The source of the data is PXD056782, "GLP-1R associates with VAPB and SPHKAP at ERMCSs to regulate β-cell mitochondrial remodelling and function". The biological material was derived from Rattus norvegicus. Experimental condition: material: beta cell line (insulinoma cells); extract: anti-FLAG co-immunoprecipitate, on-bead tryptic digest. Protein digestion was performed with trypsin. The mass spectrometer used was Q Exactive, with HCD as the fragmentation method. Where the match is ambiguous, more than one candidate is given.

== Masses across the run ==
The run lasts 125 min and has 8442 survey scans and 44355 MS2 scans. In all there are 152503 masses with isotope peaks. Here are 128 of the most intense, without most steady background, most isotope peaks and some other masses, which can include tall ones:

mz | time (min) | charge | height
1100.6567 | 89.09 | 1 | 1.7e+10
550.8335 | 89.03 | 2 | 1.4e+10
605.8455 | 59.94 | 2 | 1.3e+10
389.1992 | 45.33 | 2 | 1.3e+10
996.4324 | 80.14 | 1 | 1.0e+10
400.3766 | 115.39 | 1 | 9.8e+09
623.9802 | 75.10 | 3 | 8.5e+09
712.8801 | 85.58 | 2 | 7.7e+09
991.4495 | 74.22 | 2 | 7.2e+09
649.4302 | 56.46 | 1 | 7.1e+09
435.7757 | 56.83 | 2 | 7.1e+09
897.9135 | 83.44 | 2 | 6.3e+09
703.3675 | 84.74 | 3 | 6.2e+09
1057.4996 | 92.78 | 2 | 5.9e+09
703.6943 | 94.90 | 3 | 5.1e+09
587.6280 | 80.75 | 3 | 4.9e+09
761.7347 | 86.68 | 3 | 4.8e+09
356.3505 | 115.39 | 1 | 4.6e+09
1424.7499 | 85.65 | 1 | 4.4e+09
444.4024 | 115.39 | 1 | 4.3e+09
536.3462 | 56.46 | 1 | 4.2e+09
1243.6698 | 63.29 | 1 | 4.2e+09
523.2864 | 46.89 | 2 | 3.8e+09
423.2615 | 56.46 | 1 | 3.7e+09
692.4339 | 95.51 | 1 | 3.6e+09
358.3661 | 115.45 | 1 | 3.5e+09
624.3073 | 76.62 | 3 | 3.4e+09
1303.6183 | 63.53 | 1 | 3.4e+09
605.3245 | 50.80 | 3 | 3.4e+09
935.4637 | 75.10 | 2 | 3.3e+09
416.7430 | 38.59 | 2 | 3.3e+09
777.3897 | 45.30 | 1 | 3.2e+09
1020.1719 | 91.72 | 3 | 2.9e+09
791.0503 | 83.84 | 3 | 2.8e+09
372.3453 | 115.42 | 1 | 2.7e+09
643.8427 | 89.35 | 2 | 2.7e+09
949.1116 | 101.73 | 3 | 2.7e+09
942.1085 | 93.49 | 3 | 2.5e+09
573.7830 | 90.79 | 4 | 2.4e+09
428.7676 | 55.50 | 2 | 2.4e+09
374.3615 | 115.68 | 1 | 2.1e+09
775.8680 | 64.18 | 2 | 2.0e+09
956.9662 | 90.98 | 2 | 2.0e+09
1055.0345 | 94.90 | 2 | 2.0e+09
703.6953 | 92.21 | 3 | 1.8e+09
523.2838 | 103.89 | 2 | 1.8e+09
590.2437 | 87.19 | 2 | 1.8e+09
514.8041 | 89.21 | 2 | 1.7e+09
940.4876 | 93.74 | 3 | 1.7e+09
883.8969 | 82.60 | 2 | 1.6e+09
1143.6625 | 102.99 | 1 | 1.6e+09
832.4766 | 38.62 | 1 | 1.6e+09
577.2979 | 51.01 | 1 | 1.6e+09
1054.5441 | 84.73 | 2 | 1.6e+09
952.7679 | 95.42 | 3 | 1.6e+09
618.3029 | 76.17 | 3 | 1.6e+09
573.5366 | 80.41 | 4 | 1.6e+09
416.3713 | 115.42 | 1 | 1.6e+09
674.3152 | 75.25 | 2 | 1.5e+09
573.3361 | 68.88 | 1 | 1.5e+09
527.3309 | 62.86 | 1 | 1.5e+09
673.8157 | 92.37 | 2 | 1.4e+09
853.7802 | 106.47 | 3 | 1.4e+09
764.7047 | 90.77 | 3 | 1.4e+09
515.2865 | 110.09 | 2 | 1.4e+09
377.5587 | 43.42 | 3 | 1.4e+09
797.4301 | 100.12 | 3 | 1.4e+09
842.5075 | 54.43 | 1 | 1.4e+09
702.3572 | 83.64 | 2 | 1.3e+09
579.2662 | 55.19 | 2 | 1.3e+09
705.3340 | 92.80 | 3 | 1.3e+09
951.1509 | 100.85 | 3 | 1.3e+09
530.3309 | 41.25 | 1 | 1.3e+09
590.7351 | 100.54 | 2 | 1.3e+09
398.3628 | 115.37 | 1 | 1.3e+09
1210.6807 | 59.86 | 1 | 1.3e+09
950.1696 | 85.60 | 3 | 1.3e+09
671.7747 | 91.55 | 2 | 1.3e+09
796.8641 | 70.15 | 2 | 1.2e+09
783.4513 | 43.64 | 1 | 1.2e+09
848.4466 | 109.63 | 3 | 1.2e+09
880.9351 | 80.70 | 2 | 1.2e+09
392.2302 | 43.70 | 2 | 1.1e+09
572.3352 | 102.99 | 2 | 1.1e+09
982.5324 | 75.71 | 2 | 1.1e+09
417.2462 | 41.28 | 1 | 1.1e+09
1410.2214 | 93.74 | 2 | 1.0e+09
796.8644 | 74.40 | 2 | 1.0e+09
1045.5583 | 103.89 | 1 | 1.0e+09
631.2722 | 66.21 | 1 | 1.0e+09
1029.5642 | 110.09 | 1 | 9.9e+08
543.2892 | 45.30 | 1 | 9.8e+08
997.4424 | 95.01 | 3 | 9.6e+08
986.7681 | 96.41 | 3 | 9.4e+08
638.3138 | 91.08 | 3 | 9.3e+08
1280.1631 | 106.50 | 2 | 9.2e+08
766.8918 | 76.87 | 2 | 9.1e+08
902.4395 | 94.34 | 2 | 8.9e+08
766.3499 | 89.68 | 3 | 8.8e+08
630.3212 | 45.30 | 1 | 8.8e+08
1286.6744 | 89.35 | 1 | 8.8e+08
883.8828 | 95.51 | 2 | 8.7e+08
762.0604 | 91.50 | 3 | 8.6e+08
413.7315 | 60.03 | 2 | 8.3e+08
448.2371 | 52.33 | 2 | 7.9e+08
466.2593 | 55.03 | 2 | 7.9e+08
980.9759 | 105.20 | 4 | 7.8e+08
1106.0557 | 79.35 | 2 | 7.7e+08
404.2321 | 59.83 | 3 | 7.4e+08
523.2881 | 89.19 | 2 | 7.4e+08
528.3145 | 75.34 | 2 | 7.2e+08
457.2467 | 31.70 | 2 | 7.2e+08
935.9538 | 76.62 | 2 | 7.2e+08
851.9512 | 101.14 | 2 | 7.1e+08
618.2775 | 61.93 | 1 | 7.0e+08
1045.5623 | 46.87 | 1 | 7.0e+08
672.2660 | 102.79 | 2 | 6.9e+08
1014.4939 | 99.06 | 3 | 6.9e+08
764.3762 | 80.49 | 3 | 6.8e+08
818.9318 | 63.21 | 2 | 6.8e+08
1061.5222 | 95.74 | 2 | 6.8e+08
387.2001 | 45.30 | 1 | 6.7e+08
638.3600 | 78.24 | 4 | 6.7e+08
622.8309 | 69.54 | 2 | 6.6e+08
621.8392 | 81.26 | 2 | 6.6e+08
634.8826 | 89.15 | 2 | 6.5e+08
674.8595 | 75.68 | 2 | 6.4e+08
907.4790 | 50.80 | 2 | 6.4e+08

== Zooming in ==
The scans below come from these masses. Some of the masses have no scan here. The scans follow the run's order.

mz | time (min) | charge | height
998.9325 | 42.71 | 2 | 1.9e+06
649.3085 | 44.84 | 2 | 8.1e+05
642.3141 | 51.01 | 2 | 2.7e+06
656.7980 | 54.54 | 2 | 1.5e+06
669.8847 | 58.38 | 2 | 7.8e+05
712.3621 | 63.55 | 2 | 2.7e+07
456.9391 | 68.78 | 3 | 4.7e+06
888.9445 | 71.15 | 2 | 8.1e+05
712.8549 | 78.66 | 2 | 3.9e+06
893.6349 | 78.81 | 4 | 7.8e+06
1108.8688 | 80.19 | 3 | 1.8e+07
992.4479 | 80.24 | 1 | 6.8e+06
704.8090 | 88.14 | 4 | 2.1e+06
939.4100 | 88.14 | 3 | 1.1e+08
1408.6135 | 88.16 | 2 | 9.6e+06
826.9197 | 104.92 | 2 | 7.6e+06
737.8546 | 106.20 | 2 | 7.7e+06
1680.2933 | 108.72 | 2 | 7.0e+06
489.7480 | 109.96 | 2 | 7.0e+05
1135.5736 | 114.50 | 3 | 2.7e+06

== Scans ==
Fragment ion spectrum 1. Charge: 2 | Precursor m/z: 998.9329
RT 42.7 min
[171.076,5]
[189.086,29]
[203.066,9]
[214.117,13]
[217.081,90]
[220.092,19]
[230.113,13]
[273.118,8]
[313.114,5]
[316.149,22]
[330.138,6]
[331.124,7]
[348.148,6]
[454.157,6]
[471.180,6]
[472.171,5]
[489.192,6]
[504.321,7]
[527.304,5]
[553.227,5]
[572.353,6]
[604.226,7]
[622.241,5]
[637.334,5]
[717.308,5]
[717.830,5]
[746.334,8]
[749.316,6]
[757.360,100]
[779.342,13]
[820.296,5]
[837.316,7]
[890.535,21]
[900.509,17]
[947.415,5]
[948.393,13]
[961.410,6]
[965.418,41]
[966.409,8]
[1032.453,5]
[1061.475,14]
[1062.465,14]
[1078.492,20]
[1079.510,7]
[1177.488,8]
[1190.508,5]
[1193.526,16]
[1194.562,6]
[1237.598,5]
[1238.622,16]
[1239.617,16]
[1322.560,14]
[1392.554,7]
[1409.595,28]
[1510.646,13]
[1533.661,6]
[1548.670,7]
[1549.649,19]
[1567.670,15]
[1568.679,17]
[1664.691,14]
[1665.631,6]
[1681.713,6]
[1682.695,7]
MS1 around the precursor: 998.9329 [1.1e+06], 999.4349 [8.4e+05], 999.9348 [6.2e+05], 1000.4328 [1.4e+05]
First choice: SEVNGTSEDIKSEGDTQSN [almost certain]
Marked peaks: 217.081 b2; 965.418 y9; 189.086 a2; 1409.595 y13; 316.149 b3; 1078.492 y10; 220.092 y2; 1549.649 y15-H2O; 1568.679 y15 isotope; 1193.526 y11; 1567.670 y15; 1322.560 y12; 1061.475 y10-NH3; 1664.691 y16-NH3; 214.117 internal VN; 230.113 internal TQ; 948.393 y9-NH3; 1510.646 y14; 203.066 y2-NH3; 273.118 internal NGT; 604.226 y6-NH3; 837.316 y8; 331.124 y3-NH3; 1392.554 y13-NH3; 1548.670 b15; 1681.713 y16; 330.138 y3-H2O; 348.148 y3; 820.296 y8-NH3; 1032.453 b10; 947.415 y9-H2O

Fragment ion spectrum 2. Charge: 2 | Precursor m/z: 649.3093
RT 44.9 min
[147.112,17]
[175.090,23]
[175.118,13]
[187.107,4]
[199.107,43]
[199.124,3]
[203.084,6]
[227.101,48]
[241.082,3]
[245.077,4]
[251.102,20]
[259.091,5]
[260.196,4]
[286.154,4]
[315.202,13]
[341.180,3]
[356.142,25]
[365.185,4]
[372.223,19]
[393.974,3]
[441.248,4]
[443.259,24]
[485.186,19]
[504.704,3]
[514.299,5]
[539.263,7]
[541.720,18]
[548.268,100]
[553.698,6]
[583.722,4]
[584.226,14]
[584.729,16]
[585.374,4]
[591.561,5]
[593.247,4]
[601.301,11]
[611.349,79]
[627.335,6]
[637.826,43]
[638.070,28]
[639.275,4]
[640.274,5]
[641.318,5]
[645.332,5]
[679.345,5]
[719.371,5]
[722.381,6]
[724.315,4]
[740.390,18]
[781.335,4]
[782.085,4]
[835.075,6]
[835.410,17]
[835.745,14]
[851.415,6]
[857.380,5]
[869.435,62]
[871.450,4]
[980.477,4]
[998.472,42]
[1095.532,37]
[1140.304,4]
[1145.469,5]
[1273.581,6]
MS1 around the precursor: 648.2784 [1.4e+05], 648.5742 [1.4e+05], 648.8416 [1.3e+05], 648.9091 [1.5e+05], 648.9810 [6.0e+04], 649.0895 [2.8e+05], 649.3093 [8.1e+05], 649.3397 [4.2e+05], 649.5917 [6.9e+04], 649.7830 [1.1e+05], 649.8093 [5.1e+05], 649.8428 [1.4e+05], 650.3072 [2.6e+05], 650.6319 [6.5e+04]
First choice: AMPEEEPAAGPAK [almost certain]
Marked peaks: 548.268 y11++; 611.349 y7; 869.435 y9; 227.101 internal PE; 199.107 internal PE-CO; 998.472 y10; 1095.532 y11; 356.142 internal PEE; 443.259 y5; 175.090 a2; 372.223 y4; 485.186 internal PEEE; 740.390 y8; 147.112 y1; 315.202 y3; 539.263 y11-H2O++; 851.415 y9-H2O; 722.381 y8-H2O; 203.084 b2; 259.091 internal EE; 514.299 y6; 241.082 internal EE-H2O

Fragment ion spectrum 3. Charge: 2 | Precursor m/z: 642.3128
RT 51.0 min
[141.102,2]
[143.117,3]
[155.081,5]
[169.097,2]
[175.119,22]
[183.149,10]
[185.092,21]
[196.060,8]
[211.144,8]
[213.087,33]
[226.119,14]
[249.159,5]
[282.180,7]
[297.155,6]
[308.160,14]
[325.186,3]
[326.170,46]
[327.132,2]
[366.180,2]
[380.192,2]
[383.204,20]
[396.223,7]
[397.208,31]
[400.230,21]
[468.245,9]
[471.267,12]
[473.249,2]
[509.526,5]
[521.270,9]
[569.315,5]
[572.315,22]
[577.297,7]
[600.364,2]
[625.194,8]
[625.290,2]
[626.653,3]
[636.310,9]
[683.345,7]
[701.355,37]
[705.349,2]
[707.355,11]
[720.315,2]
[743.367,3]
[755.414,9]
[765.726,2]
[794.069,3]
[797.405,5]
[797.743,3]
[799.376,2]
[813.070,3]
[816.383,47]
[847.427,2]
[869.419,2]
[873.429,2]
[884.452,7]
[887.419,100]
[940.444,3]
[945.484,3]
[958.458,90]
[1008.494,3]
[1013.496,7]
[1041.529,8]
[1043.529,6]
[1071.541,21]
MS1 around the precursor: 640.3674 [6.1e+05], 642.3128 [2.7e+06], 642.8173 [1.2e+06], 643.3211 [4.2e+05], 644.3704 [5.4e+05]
First choice: DPLAADETAPQR [almost certain]
Marked peaks: 887.419 y8; 958.458 y9; 816.383 y7; 326.170 b3; 701.355 y6; 213.087 b2; 397.208 b4; 572.315 y5; 175.119 y1; 185.092 a2; 400.230 y3; 1071.541 y10; 383.204 y3-NH3; 226.119 internal PQ; 308.160 b3-H2O; 471.267 y4; 183.149 internal PL-CO; 468.245 b5; 211.144 internal PL; 282.180 internal PLA; 683.345 y6-H2O; 297.155 internal APQ; 940.444 y9-H2O; 169.097 internal AP; 141.102 internal AP-CO

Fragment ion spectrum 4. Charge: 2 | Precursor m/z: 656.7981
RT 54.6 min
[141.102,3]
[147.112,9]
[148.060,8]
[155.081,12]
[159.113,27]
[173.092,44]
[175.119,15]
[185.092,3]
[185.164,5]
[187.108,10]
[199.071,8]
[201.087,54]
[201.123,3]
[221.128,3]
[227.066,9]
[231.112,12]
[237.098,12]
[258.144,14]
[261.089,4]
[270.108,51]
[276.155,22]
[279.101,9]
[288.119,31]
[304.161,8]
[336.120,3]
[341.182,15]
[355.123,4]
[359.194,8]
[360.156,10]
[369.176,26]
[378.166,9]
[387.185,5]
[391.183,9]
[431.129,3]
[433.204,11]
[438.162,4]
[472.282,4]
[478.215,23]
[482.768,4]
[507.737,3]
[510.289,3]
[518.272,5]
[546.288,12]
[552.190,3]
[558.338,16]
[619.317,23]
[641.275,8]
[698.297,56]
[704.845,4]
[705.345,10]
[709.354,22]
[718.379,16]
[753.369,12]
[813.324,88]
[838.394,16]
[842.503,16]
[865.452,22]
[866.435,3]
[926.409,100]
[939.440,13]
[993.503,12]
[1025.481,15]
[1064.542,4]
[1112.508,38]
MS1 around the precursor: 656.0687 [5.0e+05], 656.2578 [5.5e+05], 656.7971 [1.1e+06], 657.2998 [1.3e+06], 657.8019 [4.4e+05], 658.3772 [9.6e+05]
First choice: AESVIDGYSDEK [almost certain]
Marked peaks: 926.409 y8; 813.324 y7; 698.297 y6; 201.087 b2; 270.108 b3-H2O; 173.092 a2; 1112.508 y10; 288.119 b3; 159.113 internal SV-CO; 369.176 b4-H2O; 478.215 y4; 276.155 y2; 1025.481 y9; 258.144 y2-H2O; 187.108 internal SV; 147.112 y1; 391.183 y3; 359.194 a4; 641.275 y5; 387.185 b4; 336.120 internal DGY

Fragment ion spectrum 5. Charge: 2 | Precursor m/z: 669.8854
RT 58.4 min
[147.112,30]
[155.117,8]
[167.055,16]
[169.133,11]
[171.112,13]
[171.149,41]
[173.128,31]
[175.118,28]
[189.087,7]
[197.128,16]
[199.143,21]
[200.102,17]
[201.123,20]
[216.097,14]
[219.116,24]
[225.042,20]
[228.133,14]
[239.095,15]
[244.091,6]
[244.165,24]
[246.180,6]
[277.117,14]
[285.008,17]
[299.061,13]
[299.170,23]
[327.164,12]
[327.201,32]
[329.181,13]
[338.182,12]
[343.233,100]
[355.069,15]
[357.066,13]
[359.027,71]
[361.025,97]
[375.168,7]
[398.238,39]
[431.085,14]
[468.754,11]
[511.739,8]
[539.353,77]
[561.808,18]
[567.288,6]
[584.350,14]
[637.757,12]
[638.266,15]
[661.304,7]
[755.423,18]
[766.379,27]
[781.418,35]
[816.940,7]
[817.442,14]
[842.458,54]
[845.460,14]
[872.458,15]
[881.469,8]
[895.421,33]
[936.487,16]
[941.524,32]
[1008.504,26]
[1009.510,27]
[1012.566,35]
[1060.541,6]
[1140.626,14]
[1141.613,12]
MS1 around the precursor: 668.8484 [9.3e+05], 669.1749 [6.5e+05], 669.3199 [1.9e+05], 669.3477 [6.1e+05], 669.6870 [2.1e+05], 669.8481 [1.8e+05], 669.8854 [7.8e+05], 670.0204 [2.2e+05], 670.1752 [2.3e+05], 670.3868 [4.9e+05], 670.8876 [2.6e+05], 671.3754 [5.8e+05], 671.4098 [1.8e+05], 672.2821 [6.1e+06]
First choice: VVQAVSTDPVPVK [almost certain]
Marked peaks: 343.233 y3; 539.353 y5; 842.458 y8; 171.149 a2; 398.238 b4; 1012.566 y10; 327.201 b3; 941.524 y9; 147.112 y1; 299.170 internal VQA; 199.143 b2; 561.808 y11-H2O++; 755.423 y7; 1140.626 y11; 246.180 y2

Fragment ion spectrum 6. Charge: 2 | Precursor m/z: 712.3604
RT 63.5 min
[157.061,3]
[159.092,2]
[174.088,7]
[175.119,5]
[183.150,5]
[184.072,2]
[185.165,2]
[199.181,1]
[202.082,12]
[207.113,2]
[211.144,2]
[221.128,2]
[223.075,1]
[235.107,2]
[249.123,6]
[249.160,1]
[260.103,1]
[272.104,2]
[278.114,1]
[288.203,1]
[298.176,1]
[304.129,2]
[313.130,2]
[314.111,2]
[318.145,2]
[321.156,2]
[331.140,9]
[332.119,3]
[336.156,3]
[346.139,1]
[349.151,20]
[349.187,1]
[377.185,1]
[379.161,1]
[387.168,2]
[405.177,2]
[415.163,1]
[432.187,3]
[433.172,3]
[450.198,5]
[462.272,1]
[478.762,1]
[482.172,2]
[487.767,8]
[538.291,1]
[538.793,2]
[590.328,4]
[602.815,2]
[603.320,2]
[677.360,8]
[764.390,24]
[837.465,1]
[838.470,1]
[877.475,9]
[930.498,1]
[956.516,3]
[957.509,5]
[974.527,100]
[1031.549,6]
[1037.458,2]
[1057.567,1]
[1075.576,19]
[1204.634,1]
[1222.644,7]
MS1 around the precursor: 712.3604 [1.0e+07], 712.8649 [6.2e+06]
First choice: NSFTPLSSSNTIR [almost certain]
Marked peaks: 974.527 y9; 764.390 y7; 349.151 b3; 1075.576 y10; 202.082 b2; 331.140 b3-H2O; 877.475 y8; 487.767 y9++; 677.360 y6; 174.088 a2; 1222.644 y11; 249.123 internal FT; 450.198 b4; 183.150 internal PL-CO; 175.119 y1; 957.509 y9-NH3; 590.328 y5; 956.516 y9-H2O; 336.156 internal SFT; 433.172 b4-NH3; 432.187 b4-H2O; 221.128 internal FT-CO; 211.144 internal PL; 318.145 internal SFT-H2O; 603.320 y11-H2O++ isotope; 235.107 internal SF; 321.156 a3; 602.815 y11-H2O++; 207.113 internal SF-CO; 538.793 y10++ isotope; 184.072 b2-H2O; 298.176 internal PLS; 538.291 y10++; 478.762 y9-H2O++; 288.203 y2; 1204.634 y11-H2O; 1057.567 y10-H2O

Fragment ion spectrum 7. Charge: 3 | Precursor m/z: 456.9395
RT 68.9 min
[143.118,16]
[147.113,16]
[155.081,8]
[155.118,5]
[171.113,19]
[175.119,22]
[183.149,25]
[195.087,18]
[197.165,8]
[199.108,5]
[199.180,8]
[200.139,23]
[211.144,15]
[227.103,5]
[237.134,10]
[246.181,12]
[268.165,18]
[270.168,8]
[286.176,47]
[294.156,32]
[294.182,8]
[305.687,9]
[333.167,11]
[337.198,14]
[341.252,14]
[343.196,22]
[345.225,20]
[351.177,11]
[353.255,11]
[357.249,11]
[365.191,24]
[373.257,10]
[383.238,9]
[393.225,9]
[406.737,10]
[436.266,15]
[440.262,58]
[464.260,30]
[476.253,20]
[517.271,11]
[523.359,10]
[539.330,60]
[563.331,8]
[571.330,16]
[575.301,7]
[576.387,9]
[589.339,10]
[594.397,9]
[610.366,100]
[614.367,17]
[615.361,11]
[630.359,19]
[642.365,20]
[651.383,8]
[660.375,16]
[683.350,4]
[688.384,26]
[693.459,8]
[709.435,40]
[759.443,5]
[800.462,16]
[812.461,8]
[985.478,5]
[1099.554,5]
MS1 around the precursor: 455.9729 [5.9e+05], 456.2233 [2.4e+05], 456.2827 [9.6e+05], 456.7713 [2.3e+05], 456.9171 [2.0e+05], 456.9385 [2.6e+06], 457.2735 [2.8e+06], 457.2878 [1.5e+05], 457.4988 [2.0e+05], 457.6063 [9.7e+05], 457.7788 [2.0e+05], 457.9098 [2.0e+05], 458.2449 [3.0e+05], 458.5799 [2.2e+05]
First choice: KVLC[Dioxidation]LAVAVGHVK [highly likely]
Marked peaks: 610.366 y6; 539.330 y5; 440.262 y4; 709.435 y7; 294.156 internal VGH; 365.191 internal AVGH; 476.253 b4; 642.365 b6-H2O; 171.113 internal AV; 195.087 internal GH; 660.375 b6; 143.118 internal AV-CO; 147.113 y1; 211.144 b2-NH3; 341.252 b3; 246.181 y2; 589.339 b5; 406.737 b8-H2O++; 237.134 internal HV; 393.225 internal VGHV; 383.238 y3; 305.687 y6++; 270.168 y5++; 759.443 b7

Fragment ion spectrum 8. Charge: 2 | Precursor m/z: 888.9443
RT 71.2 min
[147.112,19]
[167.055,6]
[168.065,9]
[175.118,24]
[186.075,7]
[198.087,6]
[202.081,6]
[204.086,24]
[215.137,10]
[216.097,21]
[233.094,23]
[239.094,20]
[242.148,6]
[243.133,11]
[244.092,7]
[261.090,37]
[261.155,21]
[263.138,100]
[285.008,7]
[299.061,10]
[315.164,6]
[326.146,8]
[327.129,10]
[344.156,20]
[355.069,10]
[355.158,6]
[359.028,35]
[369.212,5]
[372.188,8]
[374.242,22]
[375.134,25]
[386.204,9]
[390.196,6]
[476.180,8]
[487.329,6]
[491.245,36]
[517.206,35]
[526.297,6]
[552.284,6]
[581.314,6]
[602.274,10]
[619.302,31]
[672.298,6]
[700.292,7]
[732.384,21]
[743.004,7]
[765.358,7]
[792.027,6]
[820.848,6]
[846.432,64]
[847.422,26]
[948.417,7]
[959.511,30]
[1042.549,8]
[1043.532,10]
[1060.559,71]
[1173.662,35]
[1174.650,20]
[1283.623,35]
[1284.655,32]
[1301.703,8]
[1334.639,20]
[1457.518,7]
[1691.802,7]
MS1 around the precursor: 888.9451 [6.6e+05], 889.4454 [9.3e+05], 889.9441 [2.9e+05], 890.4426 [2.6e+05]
First choice: MENTQLTLNLQTENK [almost certain]
Marked peaks: 1060.559 y9; 846.432 y7; 261.090 b2; 491.245 y4; 619.302 y5; 959.511 y8; 375.134 b3; 233.094 a2; 261.155 y2; 732.384 y6; 216.097 internal NT; 344.156 internal NTQ; 147.112 y1; 215.137 internal LT; 1043.532 y9-NH3; 602.274 y5-NH3; 1042.549 y9-H2O; 476.180 b4; 372.188 y3-H2O; 1301.703 y11; 326.146 internal NTQ-H2O; 244.092 internal EN; 700.292 b6-NH3; 390.196 y3; 198.087 internal NT-H2O; 242.148 internal QL

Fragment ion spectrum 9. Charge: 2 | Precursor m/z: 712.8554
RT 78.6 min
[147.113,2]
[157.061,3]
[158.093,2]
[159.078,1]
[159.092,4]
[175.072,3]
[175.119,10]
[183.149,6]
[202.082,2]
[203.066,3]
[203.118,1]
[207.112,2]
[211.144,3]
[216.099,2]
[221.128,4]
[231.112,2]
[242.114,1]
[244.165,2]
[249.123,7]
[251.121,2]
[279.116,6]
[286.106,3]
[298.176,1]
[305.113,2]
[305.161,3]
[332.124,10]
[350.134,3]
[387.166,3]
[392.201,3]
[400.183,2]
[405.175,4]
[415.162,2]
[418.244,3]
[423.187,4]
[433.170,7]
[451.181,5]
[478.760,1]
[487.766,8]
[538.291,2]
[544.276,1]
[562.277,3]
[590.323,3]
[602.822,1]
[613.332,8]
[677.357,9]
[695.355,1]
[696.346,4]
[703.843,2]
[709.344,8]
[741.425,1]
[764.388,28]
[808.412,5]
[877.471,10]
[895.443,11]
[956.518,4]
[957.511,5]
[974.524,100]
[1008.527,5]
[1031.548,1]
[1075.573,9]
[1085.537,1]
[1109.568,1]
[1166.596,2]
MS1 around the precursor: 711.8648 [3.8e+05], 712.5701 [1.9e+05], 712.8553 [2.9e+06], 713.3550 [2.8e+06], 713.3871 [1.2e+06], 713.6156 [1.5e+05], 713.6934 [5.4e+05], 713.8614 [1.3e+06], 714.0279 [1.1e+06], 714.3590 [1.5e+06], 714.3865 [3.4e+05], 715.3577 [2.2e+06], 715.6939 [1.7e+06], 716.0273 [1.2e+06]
Relative to scan 6, the neutral mass is about 0.99 Da heavier. Shared peaks include that scan's y5, y6, y7, y8, y9, y9++, y10 and y10++. Moved by the same mass: that scan's b2 to 203.066, b3 to 350.134, b4 to 451.181.
First choice: N[Deamidated]SFTPLSSSNTIR [highly likely]
Marked peaks: 974.524 y9; 764.388 y7; 332.124 b3-H2O; 175.119 y1; 877.471 y8; 677.357 y6; 1075.573 y10; 487.766 y9++; 249.123 internal FT; 433.170 b4-H2O; 183.149 internal PL-CO; 451.181 b4; 423.187 a4; 956.518 y9-H2O; 221.128 internal FT-CO; 203.066 b2; 211.144 internal PL; 350.134 b3; 590.323 y5; 175.072 a2; 231.112 internal FT-H2O; 703.843 parent-H2O++; 158.093 y1-NH3; 202.082 internal SN; 216.099 internal NT; 538.291 y10++; 298.176 internal PLS; 602.822 y11-H2O++; 478.760 y9-H2O++

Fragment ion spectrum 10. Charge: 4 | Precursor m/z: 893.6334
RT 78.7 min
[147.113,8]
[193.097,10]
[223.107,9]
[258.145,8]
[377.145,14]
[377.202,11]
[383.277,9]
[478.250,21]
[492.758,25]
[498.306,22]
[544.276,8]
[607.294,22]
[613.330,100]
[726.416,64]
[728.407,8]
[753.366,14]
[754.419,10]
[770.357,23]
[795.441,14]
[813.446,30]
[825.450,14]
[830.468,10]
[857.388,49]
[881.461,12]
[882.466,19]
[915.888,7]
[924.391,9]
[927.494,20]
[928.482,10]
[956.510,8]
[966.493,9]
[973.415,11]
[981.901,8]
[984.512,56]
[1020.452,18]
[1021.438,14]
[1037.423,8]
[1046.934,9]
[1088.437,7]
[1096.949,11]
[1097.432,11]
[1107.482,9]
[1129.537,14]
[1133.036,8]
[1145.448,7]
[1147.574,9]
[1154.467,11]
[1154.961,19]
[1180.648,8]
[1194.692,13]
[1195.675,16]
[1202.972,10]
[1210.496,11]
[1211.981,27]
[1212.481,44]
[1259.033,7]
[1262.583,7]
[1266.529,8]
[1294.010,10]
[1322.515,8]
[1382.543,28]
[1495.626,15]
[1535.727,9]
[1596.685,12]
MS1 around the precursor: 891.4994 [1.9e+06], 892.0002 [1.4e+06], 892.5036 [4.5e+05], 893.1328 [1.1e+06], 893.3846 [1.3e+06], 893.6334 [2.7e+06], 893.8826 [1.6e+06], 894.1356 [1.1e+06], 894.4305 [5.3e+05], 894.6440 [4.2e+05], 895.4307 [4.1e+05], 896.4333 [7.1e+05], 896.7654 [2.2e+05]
First choice: RLLDDISNGYDDTEDGGHTLGDCSYSYETTEK isolated at M+2 [almost certain]
Marked peaks: 613.330 b5; 726.416 b6; 984.512 b9; 857.388 y7; 1212.481 y22++ isotope; 813.446 b7; 1382.543 y12; 1211.981 y22++; 492.758 b9++; 770.357 y6; 498.306 b4; 607.294 y5; 478.250 y4; 927.494 b8; 1154.961 y21++ isotope; 1020.452 y8; 1495.626 y13; 795.441 b7-H2O; 1596.685 y14; 1096.949 y20++; 1154.467 y21++; 377.202 y3; 1210.496 y10; 1202.972 y22-H2O++; 1147.574 b10; 924.391 y17++; 383.277 b3; 966.493 b9-H2O; 1107.482 y9; 981.901 y18++; 1266.529 b24-H2O++; 956.510 a9; 258.145 y2-H2O; 1037.423 y19-H2O++; 147.113 y1; 1145.448 y21-H2O++; 1088.437 y20-NH3++

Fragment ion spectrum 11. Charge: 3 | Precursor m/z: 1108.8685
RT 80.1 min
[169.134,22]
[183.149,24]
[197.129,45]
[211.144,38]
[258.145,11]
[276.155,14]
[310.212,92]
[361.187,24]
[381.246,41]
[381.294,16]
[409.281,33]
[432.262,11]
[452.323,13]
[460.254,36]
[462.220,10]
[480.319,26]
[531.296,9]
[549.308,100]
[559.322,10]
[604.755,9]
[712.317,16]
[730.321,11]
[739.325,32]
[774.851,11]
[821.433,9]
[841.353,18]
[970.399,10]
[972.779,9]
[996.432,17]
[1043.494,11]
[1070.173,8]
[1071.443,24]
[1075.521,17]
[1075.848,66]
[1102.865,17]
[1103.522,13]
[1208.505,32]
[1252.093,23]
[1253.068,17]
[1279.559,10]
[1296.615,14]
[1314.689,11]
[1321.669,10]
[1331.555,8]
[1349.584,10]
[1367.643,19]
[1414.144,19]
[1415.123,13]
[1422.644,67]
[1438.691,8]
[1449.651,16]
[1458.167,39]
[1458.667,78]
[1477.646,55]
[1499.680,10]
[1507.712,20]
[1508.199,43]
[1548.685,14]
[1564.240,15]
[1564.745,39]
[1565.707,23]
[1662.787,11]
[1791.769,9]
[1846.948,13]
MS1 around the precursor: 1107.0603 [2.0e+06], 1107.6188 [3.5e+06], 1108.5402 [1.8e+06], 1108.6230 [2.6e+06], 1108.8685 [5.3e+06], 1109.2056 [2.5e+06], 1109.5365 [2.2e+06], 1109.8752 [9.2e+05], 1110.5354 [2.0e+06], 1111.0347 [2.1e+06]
First choice: VPLVAPEDLRDDVIENAPTAHTEEYSGEEK isolated at M+1 [highly likely]
Marked peaks: 310.212 b3; 1458.667 y26++ isotope; 1422.644 y25++; 1477.646 y13; 197.129 b2; 1564.745 y28++ isotope; 1458.167 y26++; 211.144 internal PL; 409.281 b4; 739.325 y13++; 1208.505 y10; 480.319 b5; 1071.443 y9; 183.149 internal PL-CO; 1252.093 y22++; 169.134 a2; 1507.712 y27++; 1414.144 y25-NH3++; 841.353 y7; 1102.865 parent-NH3+++; 712.317 y6; 1449.651 y26-NH3++; 1564.240 y28++; 276.155 y2; 1548.685 y14; 1846.948 b17; 452.323 a5; 730.321 y13-H2O++; 258.145 y2-H2O; 774.851 y14++; 970.399 y8; 1279.559 y11; 462.220 y4; 604.755 y10++; 1791.769 y16; 821.433 b8

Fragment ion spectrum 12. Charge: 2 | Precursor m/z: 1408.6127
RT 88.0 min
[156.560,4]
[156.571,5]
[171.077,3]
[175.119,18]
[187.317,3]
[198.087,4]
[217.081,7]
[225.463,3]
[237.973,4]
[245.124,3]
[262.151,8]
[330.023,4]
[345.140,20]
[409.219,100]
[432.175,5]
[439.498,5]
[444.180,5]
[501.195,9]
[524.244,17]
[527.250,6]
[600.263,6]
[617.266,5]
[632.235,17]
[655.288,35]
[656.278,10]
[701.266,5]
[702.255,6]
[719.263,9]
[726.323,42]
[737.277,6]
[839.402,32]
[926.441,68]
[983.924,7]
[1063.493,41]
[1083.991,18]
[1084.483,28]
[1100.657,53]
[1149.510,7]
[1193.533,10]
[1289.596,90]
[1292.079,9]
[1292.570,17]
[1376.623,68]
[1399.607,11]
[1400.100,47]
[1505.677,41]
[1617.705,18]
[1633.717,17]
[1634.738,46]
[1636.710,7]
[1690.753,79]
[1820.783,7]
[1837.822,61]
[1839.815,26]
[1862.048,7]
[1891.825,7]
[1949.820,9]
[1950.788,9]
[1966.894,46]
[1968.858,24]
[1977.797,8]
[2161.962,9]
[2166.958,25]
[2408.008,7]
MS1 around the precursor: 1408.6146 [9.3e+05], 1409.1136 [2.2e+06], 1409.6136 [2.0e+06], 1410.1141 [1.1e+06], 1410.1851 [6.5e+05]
First choice: SEQSSMSIEFGQESPEHSLAMDFSR [almost certain]
Marked peaks: 409.219 y3; 1289.596 y11; 1690.753 y15; 1376.623 y12; 926.441 y8; 1837.822 y16; 1400.100 parent-NH3++; 726.323 y6; 1063.493 y9; 1505.677 y13; 655.288 y5; 839.402 y7; 2166.958 y19; 345.140 b3; 175.119 y1; 1083.991 y19++; 524.244 y4; 632.235 b6-H2O; 1292.570 y23-NH3++ isotope; 1633.717 y14; 1399.607 parent-H2O++; 2161.962 b20; 501.195 b5-H2O; 719.263 b7-H2O; 1949.820 y17-NH3; 1292.079 y23-NH3++; 1977.797 b18; 262.151 y2; 2408.008 b22; 1149.510 y20++; 217.081 b2; 983.924 y17++; 1820.783 y16-NH3; 737.277 b7; 432.175 b4; 245.124 y2-NH3

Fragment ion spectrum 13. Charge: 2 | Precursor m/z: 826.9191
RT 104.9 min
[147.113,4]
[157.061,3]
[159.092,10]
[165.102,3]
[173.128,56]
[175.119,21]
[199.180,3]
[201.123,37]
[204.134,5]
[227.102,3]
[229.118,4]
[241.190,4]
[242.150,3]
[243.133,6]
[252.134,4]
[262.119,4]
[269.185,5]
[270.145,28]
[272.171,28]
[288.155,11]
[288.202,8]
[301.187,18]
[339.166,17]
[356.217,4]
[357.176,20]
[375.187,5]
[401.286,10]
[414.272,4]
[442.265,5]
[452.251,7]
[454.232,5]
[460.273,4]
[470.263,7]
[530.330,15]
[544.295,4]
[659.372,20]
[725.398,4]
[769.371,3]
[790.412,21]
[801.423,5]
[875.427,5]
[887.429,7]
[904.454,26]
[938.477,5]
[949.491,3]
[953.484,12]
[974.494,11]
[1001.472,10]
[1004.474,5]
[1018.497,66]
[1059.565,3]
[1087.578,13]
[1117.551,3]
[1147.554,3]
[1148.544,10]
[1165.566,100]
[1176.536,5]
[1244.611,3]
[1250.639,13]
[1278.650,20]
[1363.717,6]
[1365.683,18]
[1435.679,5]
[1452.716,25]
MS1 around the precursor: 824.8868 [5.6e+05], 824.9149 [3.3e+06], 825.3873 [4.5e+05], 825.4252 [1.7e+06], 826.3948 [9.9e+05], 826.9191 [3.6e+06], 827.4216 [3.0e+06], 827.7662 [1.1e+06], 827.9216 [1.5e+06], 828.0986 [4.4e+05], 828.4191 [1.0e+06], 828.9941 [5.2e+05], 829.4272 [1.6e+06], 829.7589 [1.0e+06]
First choice: SLSSLFNNMEELIR [almost certain]
Marked peaks: 1165.566 y9; 1018.497 y8; 173.128 a2; 201.123 b2; 270.145 b3-H2O; 904.454 y7; 1452.716 y12; 175.119 y1; 790.412 y6; 659.372 y5; 357.176 b4-H2O; 1278.650 y10; 1365.683 y11; 530.330 y4; 288.155 b3; 1001.472 y8-NH3; 401.286 y3; 1148.544 y9-NH3; 288.202 y2; 470.263 b5-H2O; 887.429 y7-NH3; 243.133 internal EL; 1435.679 y12-NH3; 375.187 b4; 356.217 internal ELI; 262.119 internal FN; 1147.554 y9-H2O

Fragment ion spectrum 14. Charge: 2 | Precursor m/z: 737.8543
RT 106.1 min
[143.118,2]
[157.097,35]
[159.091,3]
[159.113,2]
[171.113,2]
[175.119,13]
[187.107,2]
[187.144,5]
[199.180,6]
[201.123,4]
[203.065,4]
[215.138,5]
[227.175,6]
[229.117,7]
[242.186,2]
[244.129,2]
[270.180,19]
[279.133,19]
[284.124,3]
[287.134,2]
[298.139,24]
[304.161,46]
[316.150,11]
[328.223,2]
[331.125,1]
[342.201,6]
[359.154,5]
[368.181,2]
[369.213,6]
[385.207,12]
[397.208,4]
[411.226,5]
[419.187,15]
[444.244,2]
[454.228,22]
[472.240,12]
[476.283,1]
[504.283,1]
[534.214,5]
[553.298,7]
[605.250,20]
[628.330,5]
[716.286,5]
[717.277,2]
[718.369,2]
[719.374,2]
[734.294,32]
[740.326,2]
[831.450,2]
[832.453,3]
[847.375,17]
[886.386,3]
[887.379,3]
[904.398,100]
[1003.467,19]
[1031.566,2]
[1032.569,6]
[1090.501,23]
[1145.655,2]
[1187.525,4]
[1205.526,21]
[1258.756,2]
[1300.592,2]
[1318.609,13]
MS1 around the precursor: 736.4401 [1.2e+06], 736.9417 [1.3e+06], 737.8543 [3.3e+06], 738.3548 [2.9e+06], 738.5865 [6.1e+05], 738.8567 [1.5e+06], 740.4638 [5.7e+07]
First choice: [Carbamyl]-ILDSVGIEADDER [highly likely]
Marked peaks: 904.398 y8; 304.161 y2; 157.097 b1; 734.294 y6; 298.139 internal LDS-H2O; 1090.501 y10; 454.228 b4-H2O; 1205.526 y11; 605.250 y5; 1003.467 y9; 270.180 b2; 847.375 y7; 419.187 y3; 175.119 y1; 1318.609 y12; 385.207 b3; 472.240 b4; 316.150 internal LDS; 553.298 b5-H2O; 229.117 internal LD; 628.330 b6; 716.286 y6-H2O; 359.154 internal DSVG; 534.214 y4; 1187.525 y11-H2O; 201.123 internal LD-CO; 203.065 internal DS; 887.379 y8-NH3; 886.386 y8-H2O; 143.118 internal GI-CO; 187.107 internal SV; 287.134 y2-NH3; 171.113 internal GI; 444.244 a4; 159.113 internal SV-CO; 1300.592 b12; 244.129 internal SVG; 242.186 a2

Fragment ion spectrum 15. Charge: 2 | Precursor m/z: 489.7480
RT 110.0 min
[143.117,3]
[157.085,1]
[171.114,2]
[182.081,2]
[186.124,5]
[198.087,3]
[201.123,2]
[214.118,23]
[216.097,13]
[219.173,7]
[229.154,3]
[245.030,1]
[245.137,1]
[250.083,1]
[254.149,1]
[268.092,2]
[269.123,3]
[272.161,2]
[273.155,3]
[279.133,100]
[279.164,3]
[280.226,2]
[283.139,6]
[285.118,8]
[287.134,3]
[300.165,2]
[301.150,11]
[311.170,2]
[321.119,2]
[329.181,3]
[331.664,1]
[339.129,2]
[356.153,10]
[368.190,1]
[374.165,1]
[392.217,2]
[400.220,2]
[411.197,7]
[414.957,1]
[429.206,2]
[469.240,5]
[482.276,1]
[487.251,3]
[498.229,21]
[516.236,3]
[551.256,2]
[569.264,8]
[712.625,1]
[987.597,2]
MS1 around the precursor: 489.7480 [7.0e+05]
First choice: SQALSQTDK isolated at M+1 [about even]
Marked peaks: 216.097 b2; 469.240 b5-H2O; 198.087 b2-H2O; 269.123 b3-H2O; 487.251 b5; 287.134 b3; 400.220 b4

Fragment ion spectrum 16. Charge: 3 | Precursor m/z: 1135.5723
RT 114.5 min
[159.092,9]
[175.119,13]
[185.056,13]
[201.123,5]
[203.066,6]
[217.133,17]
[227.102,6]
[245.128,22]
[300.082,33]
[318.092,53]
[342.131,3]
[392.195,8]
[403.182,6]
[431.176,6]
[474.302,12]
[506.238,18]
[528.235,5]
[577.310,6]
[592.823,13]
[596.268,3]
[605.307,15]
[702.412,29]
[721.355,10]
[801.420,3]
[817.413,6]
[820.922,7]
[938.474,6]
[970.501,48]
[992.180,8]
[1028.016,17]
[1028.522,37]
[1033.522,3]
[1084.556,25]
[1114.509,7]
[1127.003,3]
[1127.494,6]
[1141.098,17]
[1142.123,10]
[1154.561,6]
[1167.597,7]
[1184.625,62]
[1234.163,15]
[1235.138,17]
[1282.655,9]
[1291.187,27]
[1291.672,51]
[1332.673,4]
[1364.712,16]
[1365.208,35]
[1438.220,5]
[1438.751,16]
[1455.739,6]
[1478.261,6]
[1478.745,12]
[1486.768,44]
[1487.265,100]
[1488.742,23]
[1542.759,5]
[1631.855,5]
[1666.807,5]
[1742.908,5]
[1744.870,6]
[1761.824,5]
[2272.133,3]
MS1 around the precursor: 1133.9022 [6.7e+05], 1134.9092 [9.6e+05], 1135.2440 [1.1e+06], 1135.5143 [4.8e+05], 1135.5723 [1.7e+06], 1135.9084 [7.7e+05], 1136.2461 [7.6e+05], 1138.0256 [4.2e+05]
First choice: DSDLPFFNVSLLDWINVQDRPNDVESLVR isolated at M+2 [highly likely]
Marked peaks: 1487.265 y25++ isotope; 1184.625 y10; 318.092 b3; 970.501 y16++; 1486.768 y25++; 1028.522 y9; 1365.208 y23++ isotope; 300.082 b3-H2O; 702.412 y6; 1291.187 y22++; 1084.556 y18++; 245.128 internal PF; 506.238 internal PFFN; 217.133 internal PF-CO; 1141.098 y19++; 1028.016 y17++; 1364.712 y23++; 605.307 internal PFFNV; 1234.163 y21++; 175.119 y1; 592.823 y10++; 185.056 b2-H2O; 474.302 y4; 159.092 immonium W; 1282.655 y11-NH3; 392.195 internal PFF; 820.922 y14++; 1167.597 y10-NH3; 403.182 a4; 431.176 b4; 1478.261 y25-NH3++; 203.066 b2; 1744.870 b15-H2O; 201.123 internal SL; 1438.220 y24++; 528.235 b5

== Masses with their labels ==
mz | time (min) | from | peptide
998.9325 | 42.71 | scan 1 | SEVNGTSEDIKSEGDTQSN
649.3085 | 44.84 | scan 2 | AMPEEEPAAGPAK
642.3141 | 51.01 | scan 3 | DPLAADETAPQR
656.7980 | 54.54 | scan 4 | AESVIDGYSDEK
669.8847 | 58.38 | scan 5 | VVQAVSTDPVPVK
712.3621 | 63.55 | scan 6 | NSFTPLSSSNTIR
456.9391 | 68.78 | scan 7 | KVLC[Dioxidation]LAVAVGHVK
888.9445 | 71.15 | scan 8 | MENTQLTLNLQTENK
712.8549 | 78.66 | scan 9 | N[Deamidated]SFTPLSSSNTIR
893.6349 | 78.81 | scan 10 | RLLDDISNGYDDTEDGGHTLGDCSYSYETTEK isolated at M+2
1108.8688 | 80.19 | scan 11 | VPLVAPEDLRDDVIENAPTAHTEEYSGEEK isolated at M+1
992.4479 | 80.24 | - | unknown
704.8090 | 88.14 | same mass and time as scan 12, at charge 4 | SEQSSMSIEFGQESPEHSLAMDFSR
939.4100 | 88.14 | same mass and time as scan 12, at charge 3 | SEQSSMSIEFGQESPEHSLAMDFSR
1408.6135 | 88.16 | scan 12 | SEQSSMSIEFGQESPEHSLAMDFSR
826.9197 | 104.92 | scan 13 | SLSSLFNNMEELIR
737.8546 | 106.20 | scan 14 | [Carbamyl]-ILDSVGIEADDER
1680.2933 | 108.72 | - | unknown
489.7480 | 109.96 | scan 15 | SQALSQTDK isolated at M+1 (only a guess)
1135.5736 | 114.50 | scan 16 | DSDLPFFNVSLLDWINVQDRPNDVESLVR isolated at M+2